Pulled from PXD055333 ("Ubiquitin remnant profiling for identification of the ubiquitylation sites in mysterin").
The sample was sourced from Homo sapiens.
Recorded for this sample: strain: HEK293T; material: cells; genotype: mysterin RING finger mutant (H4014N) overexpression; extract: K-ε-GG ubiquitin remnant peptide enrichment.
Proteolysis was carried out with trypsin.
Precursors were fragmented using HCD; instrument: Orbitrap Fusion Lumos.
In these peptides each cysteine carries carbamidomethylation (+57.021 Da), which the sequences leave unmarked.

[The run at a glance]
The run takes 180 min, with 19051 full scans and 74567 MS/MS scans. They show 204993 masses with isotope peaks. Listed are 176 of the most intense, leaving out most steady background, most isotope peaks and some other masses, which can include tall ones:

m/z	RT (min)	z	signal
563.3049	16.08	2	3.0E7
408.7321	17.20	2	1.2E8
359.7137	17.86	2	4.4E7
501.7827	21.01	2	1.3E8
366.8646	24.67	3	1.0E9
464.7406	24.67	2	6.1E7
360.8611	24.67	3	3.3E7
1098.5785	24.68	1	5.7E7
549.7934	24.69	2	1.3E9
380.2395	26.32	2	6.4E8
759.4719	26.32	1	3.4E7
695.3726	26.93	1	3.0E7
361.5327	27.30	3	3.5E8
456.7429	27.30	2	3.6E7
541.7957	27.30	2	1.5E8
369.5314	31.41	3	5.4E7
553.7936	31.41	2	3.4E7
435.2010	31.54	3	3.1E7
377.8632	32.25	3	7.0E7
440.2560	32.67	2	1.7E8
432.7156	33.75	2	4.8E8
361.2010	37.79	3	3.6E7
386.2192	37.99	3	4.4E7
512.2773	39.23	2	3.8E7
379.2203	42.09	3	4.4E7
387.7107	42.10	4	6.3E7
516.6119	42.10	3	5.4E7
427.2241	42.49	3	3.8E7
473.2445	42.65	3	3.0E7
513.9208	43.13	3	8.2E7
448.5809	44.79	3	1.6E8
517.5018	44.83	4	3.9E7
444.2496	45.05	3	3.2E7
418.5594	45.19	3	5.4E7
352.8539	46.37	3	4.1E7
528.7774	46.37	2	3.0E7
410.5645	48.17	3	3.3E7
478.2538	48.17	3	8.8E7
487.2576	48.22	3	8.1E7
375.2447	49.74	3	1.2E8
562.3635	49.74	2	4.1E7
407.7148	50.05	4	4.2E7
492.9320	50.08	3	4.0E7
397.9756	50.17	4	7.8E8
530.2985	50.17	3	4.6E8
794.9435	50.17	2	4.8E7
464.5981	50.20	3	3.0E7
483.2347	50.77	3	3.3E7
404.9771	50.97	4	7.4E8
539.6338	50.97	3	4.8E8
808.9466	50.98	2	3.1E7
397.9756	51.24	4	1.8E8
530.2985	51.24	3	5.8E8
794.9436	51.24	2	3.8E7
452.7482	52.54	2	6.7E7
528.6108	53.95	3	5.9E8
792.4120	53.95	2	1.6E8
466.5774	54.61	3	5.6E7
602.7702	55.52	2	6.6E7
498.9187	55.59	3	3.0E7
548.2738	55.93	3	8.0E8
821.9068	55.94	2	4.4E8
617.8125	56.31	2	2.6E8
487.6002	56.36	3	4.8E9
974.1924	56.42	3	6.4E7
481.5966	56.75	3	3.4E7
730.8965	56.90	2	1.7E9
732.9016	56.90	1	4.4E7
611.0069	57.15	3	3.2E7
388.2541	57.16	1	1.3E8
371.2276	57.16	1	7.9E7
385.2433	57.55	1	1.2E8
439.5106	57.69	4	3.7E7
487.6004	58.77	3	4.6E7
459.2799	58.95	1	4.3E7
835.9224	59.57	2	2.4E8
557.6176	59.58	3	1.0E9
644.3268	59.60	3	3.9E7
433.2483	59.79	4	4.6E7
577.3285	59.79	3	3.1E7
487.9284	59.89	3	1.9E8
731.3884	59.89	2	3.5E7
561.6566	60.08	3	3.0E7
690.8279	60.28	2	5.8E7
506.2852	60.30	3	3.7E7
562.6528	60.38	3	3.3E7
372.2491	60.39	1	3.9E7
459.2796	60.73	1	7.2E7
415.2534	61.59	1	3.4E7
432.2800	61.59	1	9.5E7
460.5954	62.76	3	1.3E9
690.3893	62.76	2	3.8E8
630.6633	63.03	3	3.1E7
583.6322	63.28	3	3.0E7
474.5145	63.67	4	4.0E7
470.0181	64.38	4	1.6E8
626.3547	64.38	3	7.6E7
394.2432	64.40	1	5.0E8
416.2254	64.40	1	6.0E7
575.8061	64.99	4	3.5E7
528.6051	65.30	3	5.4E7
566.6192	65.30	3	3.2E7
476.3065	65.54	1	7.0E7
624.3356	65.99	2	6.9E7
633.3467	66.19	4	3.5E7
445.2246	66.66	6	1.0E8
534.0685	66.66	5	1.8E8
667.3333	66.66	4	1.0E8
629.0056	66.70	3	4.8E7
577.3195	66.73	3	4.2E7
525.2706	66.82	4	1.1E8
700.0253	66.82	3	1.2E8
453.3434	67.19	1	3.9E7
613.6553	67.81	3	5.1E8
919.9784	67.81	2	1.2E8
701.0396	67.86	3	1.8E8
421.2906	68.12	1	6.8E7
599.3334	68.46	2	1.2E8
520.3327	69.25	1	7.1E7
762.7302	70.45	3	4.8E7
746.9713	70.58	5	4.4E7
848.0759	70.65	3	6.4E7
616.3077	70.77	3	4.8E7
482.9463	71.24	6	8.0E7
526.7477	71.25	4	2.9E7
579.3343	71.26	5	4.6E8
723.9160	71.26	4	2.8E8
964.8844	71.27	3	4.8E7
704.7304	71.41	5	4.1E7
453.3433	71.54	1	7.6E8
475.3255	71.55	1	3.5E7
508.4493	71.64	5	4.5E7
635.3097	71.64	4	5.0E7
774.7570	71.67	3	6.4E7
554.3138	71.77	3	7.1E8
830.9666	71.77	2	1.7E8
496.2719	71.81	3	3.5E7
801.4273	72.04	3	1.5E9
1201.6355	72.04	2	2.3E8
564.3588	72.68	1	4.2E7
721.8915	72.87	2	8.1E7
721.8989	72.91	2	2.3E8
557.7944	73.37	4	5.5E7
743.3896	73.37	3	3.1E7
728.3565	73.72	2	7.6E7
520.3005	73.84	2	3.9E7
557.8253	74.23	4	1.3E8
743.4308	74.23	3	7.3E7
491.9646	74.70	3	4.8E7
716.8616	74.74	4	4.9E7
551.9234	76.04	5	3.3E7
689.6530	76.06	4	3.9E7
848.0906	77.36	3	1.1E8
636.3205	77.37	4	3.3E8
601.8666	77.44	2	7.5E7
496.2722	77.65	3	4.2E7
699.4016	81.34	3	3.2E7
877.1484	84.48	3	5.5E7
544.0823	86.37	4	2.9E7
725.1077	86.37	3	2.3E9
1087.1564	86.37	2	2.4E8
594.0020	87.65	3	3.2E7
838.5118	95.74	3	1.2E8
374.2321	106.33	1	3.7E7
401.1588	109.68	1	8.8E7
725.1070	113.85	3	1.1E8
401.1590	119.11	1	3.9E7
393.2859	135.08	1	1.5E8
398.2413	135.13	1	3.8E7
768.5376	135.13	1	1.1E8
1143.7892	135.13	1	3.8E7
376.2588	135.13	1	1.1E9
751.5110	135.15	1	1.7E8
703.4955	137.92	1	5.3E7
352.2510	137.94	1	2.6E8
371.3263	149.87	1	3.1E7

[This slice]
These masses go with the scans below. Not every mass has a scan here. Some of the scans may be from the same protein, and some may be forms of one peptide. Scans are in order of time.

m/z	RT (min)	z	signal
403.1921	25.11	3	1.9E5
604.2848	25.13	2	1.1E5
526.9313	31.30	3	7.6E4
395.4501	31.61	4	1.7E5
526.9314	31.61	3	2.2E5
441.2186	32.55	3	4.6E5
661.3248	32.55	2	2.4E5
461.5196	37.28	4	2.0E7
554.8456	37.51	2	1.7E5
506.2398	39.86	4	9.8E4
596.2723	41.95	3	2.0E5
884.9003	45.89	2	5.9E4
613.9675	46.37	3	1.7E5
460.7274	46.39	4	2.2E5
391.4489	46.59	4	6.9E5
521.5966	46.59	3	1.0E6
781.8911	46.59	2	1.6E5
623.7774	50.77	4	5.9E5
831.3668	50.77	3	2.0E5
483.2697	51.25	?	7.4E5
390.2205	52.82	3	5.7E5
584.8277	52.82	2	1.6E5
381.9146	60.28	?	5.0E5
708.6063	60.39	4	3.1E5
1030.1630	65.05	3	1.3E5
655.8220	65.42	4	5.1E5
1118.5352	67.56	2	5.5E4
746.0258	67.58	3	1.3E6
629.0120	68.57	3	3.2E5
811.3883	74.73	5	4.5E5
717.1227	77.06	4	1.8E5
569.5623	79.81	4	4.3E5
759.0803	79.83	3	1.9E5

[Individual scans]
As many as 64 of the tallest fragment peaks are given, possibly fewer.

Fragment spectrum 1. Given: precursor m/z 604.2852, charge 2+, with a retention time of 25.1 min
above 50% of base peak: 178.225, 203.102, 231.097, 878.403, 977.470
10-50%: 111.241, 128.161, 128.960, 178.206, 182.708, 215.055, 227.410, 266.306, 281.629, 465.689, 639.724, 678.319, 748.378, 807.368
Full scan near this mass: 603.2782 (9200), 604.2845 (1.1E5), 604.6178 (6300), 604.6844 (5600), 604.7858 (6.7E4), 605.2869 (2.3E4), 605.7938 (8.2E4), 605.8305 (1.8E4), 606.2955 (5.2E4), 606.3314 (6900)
Peptide matches:
1. TEVAECK[GG]EK 0.80
2. TEVAECKEK[GG] 0.20
The site of the modification is ambiguous.
Protein: General transcription factor 3C polypeptide 4 (GTF3C4, Q9UKN8)
Ion assignments (best match): 203.10 = a2+ | 231.10 = b2+ | 678.32 = y4+ | 807.37 = y5+ | 878.40 = y6+ | 977.47 = y7+

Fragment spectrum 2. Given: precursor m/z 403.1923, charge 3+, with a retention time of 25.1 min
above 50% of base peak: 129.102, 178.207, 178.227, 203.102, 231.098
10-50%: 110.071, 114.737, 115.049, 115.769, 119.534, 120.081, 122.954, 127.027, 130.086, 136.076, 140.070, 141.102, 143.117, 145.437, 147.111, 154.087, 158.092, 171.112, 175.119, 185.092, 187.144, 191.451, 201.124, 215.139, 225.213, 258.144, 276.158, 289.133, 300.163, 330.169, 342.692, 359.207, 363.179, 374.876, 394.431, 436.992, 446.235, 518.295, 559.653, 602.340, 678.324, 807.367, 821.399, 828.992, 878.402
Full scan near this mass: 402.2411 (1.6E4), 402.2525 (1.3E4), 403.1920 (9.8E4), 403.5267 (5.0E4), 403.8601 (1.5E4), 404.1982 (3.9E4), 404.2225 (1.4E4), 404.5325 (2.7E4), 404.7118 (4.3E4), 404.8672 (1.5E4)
Peptide matches:
1. TEVAECK[GG]EK 0.99
Protein: General transcription factor 3C polypeptide 4 (GTF3C4, Q9UKN8)
Ion assignments: 129.10 = y1-H2O+ | 130.09 = y1-NH3+ | 147.11 = y1+ | 203.10 = a2+ | 231.10 = b2+ | 258.14 = y2-H2O+ | 276.16 = y2+ | 330.17 = b3+ | 518.30 = y3+ | 678.32 = y4+ | 807.37 = y5+ | 878.40 = y6+

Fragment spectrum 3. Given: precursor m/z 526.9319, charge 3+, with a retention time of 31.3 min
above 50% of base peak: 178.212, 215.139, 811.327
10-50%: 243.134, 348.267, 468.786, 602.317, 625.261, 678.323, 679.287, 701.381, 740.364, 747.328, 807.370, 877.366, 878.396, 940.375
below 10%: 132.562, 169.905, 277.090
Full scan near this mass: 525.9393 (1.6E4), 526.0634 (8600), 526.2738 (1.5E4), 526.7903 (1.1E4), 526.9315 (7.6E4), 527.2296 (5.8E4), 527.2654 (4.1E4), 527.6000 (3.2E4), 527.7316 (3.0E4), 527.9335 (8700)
Compared with scan 2, this peptide measures about 371.22 Da heavier. The peaks in common include scan 2's y4+, y5+ and y6+. Shifted by that mass: that scan's b2+ to 602.32 (b6+ here), b3+ to 701.38 (b7+ here).
Peptide matches:
1. VGSKTEVAECK[GG]EK 0.85
2. VGSKTEVAECKEK[GG] 0.05
The site of the modification is ambiguous.
Protein: General transcription factor 3C polypeptide 4 (GTF3C4, Q9UKN8)
Ion assignments (best match): 602.32 = b6+ | 678.32 = y4+ | 701.38 = b7+ | 740.36 = y12++ | 807.37 = y5+ | 878.40 = y6+

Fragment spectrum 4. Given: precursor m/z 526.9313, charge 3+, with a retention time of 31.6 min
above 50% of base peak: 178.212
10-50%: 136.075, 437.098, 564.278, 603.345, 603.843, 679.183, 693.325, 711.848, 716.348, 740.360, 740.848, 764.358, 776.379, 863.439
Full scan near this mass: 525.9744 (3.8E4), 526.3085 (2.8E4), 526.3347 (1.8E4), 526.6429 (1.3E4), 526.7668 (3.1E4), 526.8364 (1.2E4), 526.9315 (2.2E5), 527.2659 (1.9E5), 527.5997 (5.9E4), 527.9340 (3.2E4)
Peptide matches:
1. VGSK[GG]TEVAECKEK 0.99
Protein: General transcription factor 3C polypeptide 4 (GTF3C4, Q9UKN8)
Ion assignments: 564.28 = y4+ | 693.33 = y5+ | 711.85 = y11++ | 716.35 = b6+ | 740.36 = y12++ | 764.36 = y6+ | 863.44 = y7+

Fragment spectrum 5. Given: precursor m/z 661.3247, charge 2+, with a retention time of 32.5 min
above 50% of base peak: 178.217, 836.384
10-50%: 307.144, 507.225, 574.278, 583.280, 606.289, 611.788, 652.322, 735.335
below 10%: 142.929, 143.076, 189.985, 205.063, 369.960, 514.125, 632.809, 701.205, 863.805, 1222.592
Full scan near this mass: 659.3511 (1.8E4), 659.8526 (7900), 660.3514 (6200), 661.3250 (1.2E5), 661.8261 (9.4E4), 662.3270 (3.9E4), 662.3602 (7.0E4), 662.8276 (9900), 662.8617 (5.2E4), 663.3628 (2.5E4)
Relative to scan 4, the neutral mass is about 257.14 Da lighter. Moved by the same mass, divided by the ion's charge: that scan's y4+ to 307.14 (y2+ here), y6+ to 507.23 (y4+ here), y7+ to 606.29 (y5+ here), y11++ to 583.28 (y9++ here), y12++ to 611.79 (y10++ here).
Peptide matches:
1. VGSK[GG]TEVAECK 0.99
Protein: General transcription factor 3C polypeptide 4 (GTF3C4, Q9UKN8)
Ion assignments: 307.14 = y2+ | 507.23 = y4+ | 574.28 = y9-H2O++ | 583.28 = y9++ | 606.29 = y5+ | 611.79 = y10++ | 652.32 = precursor-H2O++ | 735.34 = y6+ | 836.38 = y7+

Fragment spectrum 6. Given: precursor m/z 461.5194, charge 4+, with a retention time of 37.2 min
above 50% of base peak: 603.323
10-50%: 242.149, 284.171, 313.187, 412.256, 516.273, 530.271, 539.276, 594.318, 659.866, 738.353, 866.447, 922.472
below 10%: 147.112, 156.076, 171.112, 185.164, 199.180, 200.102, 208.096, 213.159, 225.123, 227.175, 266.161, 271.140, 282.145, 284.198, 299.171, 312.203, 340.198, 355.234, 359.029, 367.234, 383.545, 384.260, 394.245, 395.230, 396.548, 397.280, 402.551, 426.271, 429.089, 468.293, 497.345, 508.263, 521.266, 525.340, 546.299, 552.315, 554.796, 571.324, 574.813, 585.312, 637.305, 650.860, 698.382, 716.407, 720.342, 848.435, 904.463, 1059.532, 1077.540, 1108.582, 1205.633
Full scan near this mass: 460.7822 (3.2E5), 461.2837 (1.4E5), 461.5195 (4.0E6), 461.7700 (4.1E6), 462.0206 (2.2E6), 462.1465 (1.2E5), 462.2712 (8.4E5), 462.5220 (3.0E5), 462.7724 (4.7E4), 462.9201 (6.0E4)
Peptide matches: no reliable match

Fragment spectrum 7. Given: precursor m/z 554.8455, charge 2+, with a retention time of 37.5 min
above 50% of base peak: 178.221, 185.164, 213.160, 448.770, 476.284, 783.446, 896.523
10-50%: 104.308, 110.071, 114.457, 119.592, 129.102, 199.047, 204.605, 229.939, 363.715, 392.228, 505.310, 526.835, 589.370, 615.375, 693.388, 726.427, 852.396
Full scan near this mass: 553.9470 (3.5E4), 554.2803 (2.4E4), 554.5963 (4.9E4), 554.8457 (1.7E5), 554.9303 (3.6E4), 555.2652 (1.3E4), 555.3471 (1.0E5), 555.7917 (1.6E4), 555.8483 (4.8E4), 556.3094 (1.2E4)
Peptide matches:
1. VLIGHISK[GG]K 0.70
2. VLIGHISKK[GG] 0.25
The site of the modification is ambiguous.
Protein: General transcription factor 3C polypeptide 4 (GTF3C4, Q9UKN8)
Ion assignments (best match): 110.07 = imm(H) | 129.10 = y1-H2O+ | 185.16 = a2+ | 213.16 = b2+ | 363.72 = y5++ | 392.23 = y6++ | 448.77 = y7++ | 476.28 = y3+ | 505.31 = y8++ | 589.37 = y4+ | 726.43 = y5+ | 783.45 = y6+ | 896.52 = y7+

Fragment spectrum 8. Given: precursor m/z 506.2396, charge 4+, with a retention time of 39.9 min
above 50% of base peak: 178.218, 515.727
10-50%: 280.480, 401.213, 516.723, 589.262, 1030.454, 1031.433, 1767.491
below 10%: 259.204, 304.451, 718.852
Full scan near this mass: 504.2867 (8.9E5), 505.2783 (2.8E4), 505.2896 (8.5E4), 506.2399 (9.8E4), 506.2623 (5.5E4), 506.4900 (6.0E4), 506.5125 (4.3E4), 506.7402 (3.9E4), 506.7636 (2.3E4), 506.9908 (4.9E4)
Peptide matches:
1. K[GG]MNKQTFPEHCSLCK 0.40
2. KMNK[GG]QTFPEHCSLCK 0.20
The site of the modification is ambiguous.
Protein: General transcription factor 3C polypeptide 4 (GTF3C4, Q9UKN8), if the peptide is right
Ion assignments (best match): 515.73 = y8++ | 589.26 = y9++ | 1030.45 = y8+

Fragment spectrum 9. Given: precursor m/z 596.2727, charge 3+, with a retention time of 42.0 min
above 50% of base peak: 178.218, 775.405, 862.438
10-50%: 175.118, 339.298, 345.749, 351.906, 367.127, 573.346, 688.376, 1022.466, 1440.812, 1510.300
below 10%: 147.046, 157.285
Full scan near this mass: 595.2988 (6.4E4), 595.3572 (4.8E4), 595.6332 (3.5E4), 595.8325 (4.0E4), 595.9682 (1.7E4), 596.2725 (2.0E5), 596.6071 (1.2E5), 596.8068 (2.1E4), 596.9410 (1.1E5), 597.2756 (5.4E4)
Peptide matches:
1. QN[Deamidated]GTVYTCSSDGK[GG]VR 0.85
Protein: General transcription factor 3C polypeptide 4 (GTF3C4, Q9UKN8)
Ion assignments: 175.12 = y1+ | 573.35 = y4+ | 688.38 = y5+ | 775.41 = y6+ | 862.44 = y7+ | 1022.47 = y8+

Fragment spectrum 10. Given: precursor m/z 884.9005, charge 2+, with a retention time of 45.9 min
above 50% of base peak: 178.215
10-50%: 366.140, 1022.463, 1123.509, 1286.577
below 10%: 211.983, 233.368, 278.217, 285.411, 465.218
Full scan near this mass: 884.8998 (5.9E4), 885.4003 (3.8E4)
Peptide matches:
1. [Gln->pyro-Glu]-QNGTVYTCSSDGK[GG]VR 0.60
Protein: General transcription factor 3C polypeptide 4 (GTF3C4, Q9UKN8), if the peptide is right
Ion assignments: 366.14 = b4-H2O+ | 465.22 = b5-H2O+ | 1022.46 = y8+ | 1123.51 = y9+ | 1286.58 = y10+

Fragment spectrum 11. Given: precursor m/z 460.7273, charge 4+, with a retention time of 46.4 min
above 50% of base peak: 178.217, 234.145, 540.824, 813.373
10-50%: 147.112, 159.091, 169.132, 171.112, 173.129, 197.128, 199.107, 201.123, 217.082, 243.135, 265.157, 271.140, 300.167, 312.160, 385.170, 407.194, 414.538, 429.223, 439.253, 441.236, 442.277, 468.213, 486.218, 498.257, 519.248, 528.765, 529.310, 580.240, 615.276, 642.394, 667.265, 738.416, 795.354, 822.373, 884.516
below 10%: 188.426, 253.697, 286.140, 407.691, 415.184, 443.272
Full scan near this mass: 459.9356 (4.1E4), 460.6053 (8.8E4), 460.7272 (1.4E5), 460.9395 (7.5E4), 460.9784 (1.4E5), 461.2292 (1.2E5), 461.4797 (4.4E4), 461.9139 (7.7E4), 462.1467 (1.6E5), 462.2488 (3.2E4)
Peptide matches:
1. TPSEALWK[GG]PTHEDSK 0.99
Protein: General transcription factor 3C polypeptide 4 (GTF3C4, Q9UKN8)
Ion assignments: 147.11 = y1+ | 159.09 = imm(W) | 171.11 = a2+ | 199.11 = b2+ | 234.15 = y2+ | 286.14 = b3+ | 385.17 = int. PSEA | 407.19 = y7++ | 414.54 = y9+++ | 415.18 = b4+ | 468.21 = b5-H2O+ | 486.22 = b5+ | 498.26 = int. PSEAL | 519.25 = y8-H2O++ | 580.24 = int. PTHED | 615.28 = y5+ | 667.27 = int. PTHEDS | 795.35 = y7-H2O+ | 813.37 = y7+

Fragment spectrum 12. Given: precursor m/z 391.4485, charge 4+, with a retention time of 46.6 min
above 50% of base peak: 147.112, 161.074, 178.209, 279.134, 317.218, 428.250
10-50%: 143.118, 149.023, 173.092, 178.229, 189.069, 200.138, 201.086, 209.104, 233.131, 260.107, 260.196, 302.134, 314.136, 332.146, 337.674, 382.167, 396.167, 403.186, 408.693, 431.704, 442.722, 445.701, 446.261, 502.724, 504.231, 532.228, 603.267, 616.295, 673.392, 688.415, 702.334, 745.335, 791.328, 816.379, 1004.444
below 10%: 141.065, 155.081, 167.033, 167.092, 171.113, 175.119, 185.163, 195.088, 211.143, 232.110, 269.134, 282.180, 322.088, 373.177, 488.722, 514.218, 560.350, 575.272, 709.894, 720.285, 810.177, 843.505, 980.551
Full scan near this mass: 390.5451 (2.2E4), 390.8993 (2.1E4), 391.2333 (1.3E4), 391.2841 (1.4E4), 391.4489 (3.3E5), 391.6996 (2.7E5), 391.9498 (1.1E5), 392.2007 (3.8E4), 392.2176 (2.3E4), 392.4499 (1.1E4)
Peptide matches:
1. GMAEGHHAVNIEGLK 0.99
Protein: KN motif and ankyrin repeat domain-containing protein 1 (KANK1, Q14678)
Ion assignments: 143.12 = int. AV-CO | 147.11 = y1+ | 161.07 = a2+ | 167.09 = int. GH-CO | 171.11 = int. AV | 173.09 = int. AE-CO | 189.07 = b2+ | 195.09 = int. GH | 201.09 = int. AE | 209.10 = int. HA | 232.11 = a3+ | 260.11 = b3+ | 260.20 = y2+ | 317.22 = y3+ | 332.15 = int. GHH | 373.18 = b11+++ | 396.17 = b8++ | 403.19 = int. GHHA | 428.25 = y4-H2O+ | 445.70 = b9++ | 446.26 = y4+ | 502.72 = b10++ | 673.39 = y6+ | 720.29 = b7+ | 791.33 = b8+ | 843.51 = y8+ | 980.55 = y9+ | 1004.44 = b10+

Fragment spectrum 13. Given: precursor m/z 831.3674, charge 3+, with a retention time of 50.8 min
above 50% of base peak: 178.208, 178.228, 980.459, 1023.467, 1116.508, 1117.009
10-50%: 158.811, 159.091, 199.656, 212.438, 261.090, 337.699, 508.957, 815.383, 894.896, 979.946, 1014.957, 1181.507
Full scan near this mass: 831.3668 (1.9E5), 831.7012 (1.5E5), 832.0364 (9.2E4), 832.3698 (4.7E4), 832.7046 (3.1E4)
Peptide matches:
1. MEWSGICTTQQVK[GG]HNNECR 0.90
Protein: General transcription factor 3C polypeptide 4 (GTF3C4, Q9UKN8)
Ion assignments: 159.09 = imm(W) | 261.09 = b2+ | 894.90 = y13++ | 979.95 = y15++ | 1014.96 = b16++ | 1023.47 = y16++ | 1116.51 = y17++ | 1117.01 = y17++ 13C

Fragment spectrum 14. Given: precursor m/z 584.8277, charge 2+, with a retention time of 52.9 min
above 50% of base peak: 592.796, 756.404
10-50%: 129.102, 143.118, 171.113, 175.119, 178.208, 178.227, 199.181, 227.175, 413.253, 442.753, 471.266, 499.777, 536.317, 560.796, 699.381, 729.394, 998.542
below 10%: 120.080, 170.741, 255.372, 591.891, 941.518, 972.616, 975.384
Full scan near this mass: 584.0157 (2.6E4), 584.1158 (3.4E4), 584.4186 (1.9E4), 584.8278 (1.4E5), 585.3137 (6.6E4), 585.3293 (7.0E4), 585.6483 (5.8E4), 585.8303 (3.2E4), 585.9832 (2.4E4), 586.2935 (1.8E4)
Peptide matches:
1. AVK[GG]GYFTLR 0.99
Protein: General transcription factor 3C polypeptide 4 (GTF3C4, Q9UKN8)
Ion assignments: 120.08 = imm(F) | 143.12 = a2+ | 171.11 = b2+ | 175.12 = y1+ | 413.25 = b3+ | 499.78 = y7++ | 536.32 = y4+ | 699.38 = y5+ | 756.40 = y6+ | 998.54 = y7+

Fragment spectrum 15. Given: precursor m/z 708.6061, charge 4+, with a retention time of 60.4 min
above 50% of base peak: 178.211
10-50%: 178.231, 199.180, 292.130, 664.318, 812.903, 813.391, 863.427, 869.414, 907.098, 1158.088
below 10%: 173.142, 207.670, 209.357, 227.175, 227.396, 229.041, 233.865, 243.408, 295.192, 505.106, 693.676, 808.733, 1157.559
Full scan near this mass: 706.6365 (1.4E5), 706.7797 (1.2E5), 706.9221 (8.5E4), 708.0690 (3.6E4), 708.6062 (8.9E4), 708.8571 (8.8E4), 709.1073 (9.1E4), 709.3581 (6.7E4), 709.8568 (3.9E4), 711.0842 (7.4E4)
Peptide matches:
1. ILYQSMQK[GG]TPSEALWKPTHEDSK 0.60
Protein: General transcription factor 3C polypeptide 4 (GTF3C4, Q9UKN8), if the peptide is right
Ion assignments: 199.18 = a2+ | 227.18 = b2+ | 812.90 = y14++ | 863.43 = y15++ | 1157.56 = y19++

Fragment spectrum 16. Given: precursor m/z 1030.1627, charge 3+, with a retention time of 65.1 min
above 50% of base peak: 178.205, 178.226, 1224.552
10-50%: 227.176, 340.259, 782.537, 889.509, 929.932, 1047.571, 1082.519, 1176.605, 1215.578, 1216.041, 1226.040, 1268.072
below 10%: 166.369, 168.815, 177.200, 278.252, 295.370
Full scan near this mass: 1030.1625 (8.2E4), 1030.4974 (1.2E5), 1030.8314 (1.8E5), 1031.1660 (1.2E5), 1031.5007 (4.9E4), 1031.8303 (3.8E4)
Peptide matches:
1. ILLVDSPGMGNADDEQQEEGTSSK[GG]QVVK 0.85
Protein: General transcription factor 3C polypeptide 4 (GTF3C4, Q9UKN8)
Ion assignments: 227.18 = b2+ | 340.26 = b3+ | 889.51 = y7+ | 1047.57 = y9+ | 1176.61 = y10+ | 1216.04 = y22-NH3++ | 1224.55 = y22++ | 1268.07 = y23++

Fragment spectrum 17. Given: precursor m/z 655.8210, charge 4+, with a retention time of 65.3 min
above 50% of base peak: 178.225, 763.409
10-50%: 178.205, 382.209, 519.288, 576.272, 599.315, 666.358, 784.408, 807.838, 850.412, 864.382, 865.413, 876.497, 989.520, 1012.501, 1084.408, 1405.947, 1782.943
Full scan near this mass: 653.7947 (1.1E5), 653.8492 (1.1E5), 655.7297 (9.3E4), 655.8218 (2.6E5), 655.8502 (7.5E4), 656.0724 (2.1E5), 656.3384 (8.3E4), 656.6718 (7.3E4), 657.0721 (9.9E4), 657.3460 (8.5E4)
Peptide matches:
1. QTFPEHCSLCK[GG]EILPFTDRK 0.60
Protein: General transcription factor 3C polypeptide 4 (GTF3C4, Q9UKN8), if the peptide is right
Ion assignments: 382.21 = y6++ | 519.29 = y4+ | 666.36 = y5+ | 763.41 = y6+ | 807.84 = b12-NH3++ | 864.38 = b13-NH3++ | 876.50 = y7+

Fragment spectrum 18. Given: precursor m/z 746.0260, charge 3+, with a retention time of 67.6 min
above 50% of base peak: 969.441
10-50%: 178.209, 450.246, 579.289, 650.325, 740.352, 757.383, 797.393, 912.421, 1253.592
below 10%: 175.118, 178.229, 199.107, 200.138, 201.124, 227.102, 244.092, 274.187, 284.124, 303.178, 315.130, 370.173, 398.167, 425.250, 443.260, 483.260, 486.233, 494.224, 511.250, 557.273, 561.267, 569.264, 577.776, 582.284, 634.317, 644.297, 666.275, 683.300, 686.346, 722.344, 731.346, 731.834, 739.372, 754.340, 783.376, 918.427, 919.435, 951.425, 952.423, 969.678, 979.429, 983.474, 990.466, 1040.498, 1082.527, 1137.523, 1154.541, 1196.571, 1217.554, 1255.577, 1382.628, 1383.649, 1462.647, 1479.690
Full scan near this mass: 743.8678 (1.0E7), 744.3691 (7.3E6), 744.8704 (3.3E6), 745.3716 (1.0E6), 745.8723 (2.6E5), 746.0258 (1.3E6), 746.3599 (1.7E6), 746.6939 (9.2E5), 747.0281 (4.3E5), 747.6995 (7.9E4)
Peptide matches:
1. LSK[GG]NEAPEGNLGDFAEFQR 0.99
Protein: General transcription factor 3C polypeptide 4 (GTF3C4, Q9UKN8)
Ion assignments: 175.12 = y1+ | 199.11 = int. PE-CO | 201.12 = b2+ | 227.10 = int. PE | 244.09 = int. NE | 284.12 = int. PEG | 303.18 = y2+ | 315.13 = int. NEA | 398.17 = int. PEGN | 425.25 = b3-H2O+ | 443.26 = b3+ | 450.25 = y3+ | 486.23 = int. K[GG]NE | 511.25 = int. PEGNL | 569.26 = b10-NH3++ | 577.78 = b10++ | 579.29 = y4+ | 634.32 = b11++ | 650.33 = y5+ | 683.30 = y12-NH3++ | 686.35 = b5+ | 731.35 = y13-H2O++ | 731.83 = y13-NH3++ | 739.37 = b6-H2O+ | 740.35 = y13++ | 757.38 = b6+ | 797.39 = y6+ | 912.42 = y7+ | 951.43 = y8-H2O+ | 952.42 = y8-NH3+ | 969.44 = y8+ | 983.47 = b8+ | 1040.50 = b9+ | 1082.53 = y9+ | 1137.52 = b10-NH3+ | 1154.54 = b10+ | 1196.57 = y10+ | 1253.59 = y11+ | 1382.63 = y12+ | 1462.65 = y13-NH3+ | 1479.69 = y13+

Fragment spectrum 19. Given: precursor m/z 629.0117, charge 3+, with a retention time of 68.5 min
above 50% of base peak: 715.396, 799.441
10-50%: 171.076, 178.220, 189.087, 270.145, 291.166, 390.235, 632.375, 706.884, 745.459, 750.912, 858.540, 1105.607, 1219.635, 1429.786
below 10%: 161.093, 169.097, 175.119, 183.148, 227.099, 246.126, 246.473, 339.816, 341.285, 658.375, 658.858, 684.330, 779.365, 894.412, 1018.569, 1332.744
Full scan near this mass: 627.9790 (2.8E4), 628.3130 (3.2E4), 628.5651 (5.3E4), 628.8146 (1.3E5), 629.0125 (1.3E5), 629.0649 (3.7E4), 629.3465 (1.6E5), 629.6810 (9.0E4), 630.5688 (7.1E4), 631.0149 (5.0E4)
Peptide matches:
1. TSVPAPLNSCLLK[GG]VGSK 0.99
Protein: General transcription factor 3C polypeptide 4 (GTF3C4, Q9UKN8)
Ion assignments: 161.09 = a2+ | 169.10 = int. PA | 171.08 = b2-H2O+ | 189.09 = b2+ | 270.15 = b3-H2O+ | 291.17 = y3+ | 390.24 = y4+ | 632.38 = y5+ | 706.88 = y12-NH3++ | 715.40 = y12++ | 745.46 = y6+ | 750.91 = y13++ | 799.44 = y14++ | 858.54 = y7+ | 1018.57 = y8+ | 1105.61 = y9+ | 1219.64 = y10+ | 1332.74 = y11+ | 1429.79 = y12+

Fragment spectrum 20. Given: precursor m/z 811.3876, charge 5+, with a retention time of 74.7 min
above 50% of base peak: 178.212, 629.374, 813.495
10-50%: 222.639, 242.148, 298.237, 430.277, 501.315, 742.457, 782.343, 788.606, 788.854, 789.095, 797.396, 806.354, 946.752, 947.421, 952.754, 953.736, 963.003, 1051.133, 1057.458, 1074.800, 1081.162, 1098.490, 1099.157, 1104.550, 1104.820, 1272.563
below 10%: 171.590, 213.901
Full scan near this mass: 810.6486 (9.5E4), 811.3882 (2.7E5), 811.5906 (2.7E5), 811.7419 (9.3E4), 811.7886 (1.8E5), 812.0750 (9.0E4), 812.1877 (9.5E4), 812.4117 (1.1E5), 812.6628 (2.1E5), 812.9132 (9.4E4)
Peptide matches: no reliable match

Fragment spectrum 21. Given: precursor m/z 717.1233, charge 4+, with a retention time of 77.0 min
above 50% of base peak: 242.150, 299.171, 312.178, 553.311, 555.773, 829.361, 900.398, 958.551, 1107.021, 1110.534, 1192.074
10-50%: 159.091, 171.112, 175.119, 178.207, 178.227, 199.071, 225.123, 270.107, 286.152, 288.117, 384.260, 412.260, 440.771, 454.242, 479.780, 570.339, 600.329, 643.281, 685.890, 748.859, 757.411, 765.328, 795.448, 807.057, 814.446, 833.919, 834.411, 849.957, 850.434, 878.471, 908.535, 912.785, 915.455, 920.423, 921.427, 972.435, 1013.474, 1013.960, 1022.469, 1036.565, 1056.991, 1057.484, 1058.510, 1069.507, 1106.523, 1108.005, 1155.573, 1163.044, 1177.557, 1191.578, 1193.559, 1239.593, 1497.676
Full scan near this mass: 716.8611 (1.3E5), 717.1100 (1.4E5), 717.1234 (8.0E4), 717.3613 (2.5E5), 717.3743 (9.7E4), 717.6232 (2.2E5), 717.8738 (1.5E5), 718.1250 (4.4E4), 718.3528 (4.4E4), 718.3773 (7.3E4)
Peptide matches:
1. REPAVK[GG]LQYAVSGLEPLAWSEDHR 0.99
Protein: General transcription factor 3C polypeptide 4 (GTF3C4, Q9UKN8)
Ion assignments: 159.09 = imm(W) | 171.11 = int. AV | 175.12 = y1+ | 242.15 = int. LQ | 286.15 = b2+ | 312.18 = y2+ | 454.24 = b4+ | 553.31 = b5+ | 555.77 = y9++ | 600.33 = b9++ | 643.28 = y5+ | 748.86 = y13++ | 757.41 = b13++ | 795.45 = b6+ | 829.36 = y6+ | 833.92 = y15++ | 878.47 = b15++ | 900.40 = y7+ | 908.54 = b7+ | 915.46 = y16++ | 1013.47 = y8+ | 1110.53 = y9+ | 1239.59 = y10+

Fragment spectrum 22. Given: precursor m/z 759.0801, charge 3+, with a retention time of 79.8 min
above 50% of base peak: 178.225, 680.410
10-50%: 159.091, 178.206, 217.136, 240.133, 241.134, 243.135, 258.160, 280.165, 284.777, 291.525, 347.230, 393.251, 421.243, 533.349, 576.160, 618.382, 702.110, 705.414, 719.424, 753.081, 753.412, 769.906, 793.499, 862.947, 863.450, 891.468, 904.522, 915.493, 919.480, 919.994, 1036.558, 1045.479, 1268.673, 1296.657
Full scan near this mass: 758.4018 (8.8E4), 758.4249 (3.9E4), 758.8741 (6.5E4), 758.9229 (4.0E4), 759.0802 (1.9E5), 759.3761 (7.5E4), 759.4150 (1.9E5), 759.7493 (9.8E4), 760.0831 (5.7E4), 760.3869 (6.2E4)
Peptide matches:
1. QPVILWK[GG]EMDQLPVHSIK 0.90
Protein: General transcription factor 3C polypeptide 4 (GTF3C4, Q9UKN8)
Ion assignments: 159.09 = imm(W) | 347.23 = y3+ | 421.24 = b4-NH3+ | 533.35 = b5-H2O+ | 680.41 = y6+ | 719.42 = b6-H2O+ | 753.08 = precursor-H2O+++ | 753.41 = precursor-NH3+++ | 769.91 = y12++ | 793.50 = y7+ | 862.95 = y13++ | 904.52 = y8-NH3+ | 919.48 = y14++ | 1036.56 = y9+ | 1296.66 = y11+

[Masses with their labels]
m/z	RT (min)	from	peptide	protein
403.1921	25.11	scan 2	TEVAECK[GG]EK	GTF3C4
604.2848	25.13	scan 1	TEVAECK[GG]EK (site uncertain)	GTF3C4
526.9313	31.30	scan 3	VGSKTEVAECK[GG]EK (site uncertain)	GTF3C4
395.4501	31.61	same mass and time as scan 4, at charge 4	VGSK[GG]TEVAECKEK	GTF3C4
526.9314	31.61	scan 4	VGSK[GG]TEVAECKEK	GTF3C4
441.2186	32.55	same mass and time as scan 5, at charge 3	VGSK[GG]TEVAECK	GTF3C4
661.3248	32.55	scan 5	VGSK[GG]TEVAECK	GTF3C4
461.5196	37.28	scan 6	unknown	-
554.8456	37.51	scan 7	VLIGHISK[GG]K (site uncertain)	GTF3C4
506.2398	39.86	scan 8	K[GG]MNKQTFPEHCSLCK (only a guess)	GTF3C4, if the peptide is right
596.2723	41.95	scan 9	QN[Deamidated]GTVYTCSSDGK[GG]VR	GTF3C4
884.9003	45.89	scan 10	[Gln->pyro-Glu]-QNGTVYTCSSDGK[GG]VR (uncertain)	GTF3C4, if the peptide is right
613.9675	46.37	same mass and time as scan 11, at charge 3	TPSEALWK[GG]PTHEDSK	GTF3C4
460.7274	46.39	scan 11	TPSEALWK[GG]PTHEDSK	GTF3C4
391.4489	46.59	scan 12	GMAEGHHAVNIEGLK	KANK1
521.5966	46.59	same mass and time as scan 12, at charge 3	GMAEGHHAVNIEGLK	KANK1
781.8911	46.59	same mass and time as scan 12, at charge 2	GMAEGHHAVNIEGLK	KANK1
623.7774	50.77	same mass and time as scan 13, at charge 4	MEWSGICTTQQVK[GG]HNNECR	GTF3C4
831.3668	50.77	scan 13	MEWSGICTTQQVK[GG]HNNECR	GTF3C4
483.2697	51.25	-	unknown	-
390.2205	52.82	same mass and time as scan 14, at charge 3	AVK[GG]GYFTLR	GTF3C4
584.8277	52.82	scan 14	AVK[GG]GYFTLR	GTF3C4
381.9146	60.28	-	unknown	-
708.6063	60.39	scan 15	ILYQSMQK[GG]TPSEALWKPTHEDSK (uncertain)	GTF3C4, if the peptide is right
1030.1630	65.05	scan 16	ILLVDSPGMGNADDEQQEEGTSSK[GG]QVVK	GTF3C4
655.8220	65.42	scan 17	QTFPEHCSLCK[GG]EILPFTDRK (uncertain)	GTF3C4, if the peptide is right
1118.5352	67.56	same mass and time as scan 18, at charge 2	LSK[GG]NEAPEGNLGDFAEFQR	GTF3C4
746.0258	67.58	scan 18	LSK[GG]NEAPEGNLGDFAEFQR	GTF3C4
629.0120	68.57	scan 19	TSVPAPLNSCLLK[GG]VGSK	GTF3C4
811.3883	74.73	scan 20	unknown	-
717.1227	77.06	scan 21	REPAVK[GG]LQYAVSGLEPLAWSEDHR	GTF3C4
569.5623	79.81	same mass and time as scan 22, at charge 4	QPVILWK[GG]EMDQLPVHSIK	GTF3C4
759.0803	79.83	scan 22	QPVILWK[GG]EMDQLPVHSIK	GTF3C4

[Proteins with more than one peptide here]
- Scans 1, 2, 3, 4, 5, 7, 9, 11, 13, 14, 16, 18, 19, 21 and 22: 13 peptides of General transcription factor 3C polypeptide 4 (GTF3C4, Q9UKN8). These scans cover residues 54-77, 107-132, 223-241, 251-269, 349-375, 434-448, 591-633 and 729-737 of its 822 residues. Scans 8, 10, 15 and 17 may belong here too.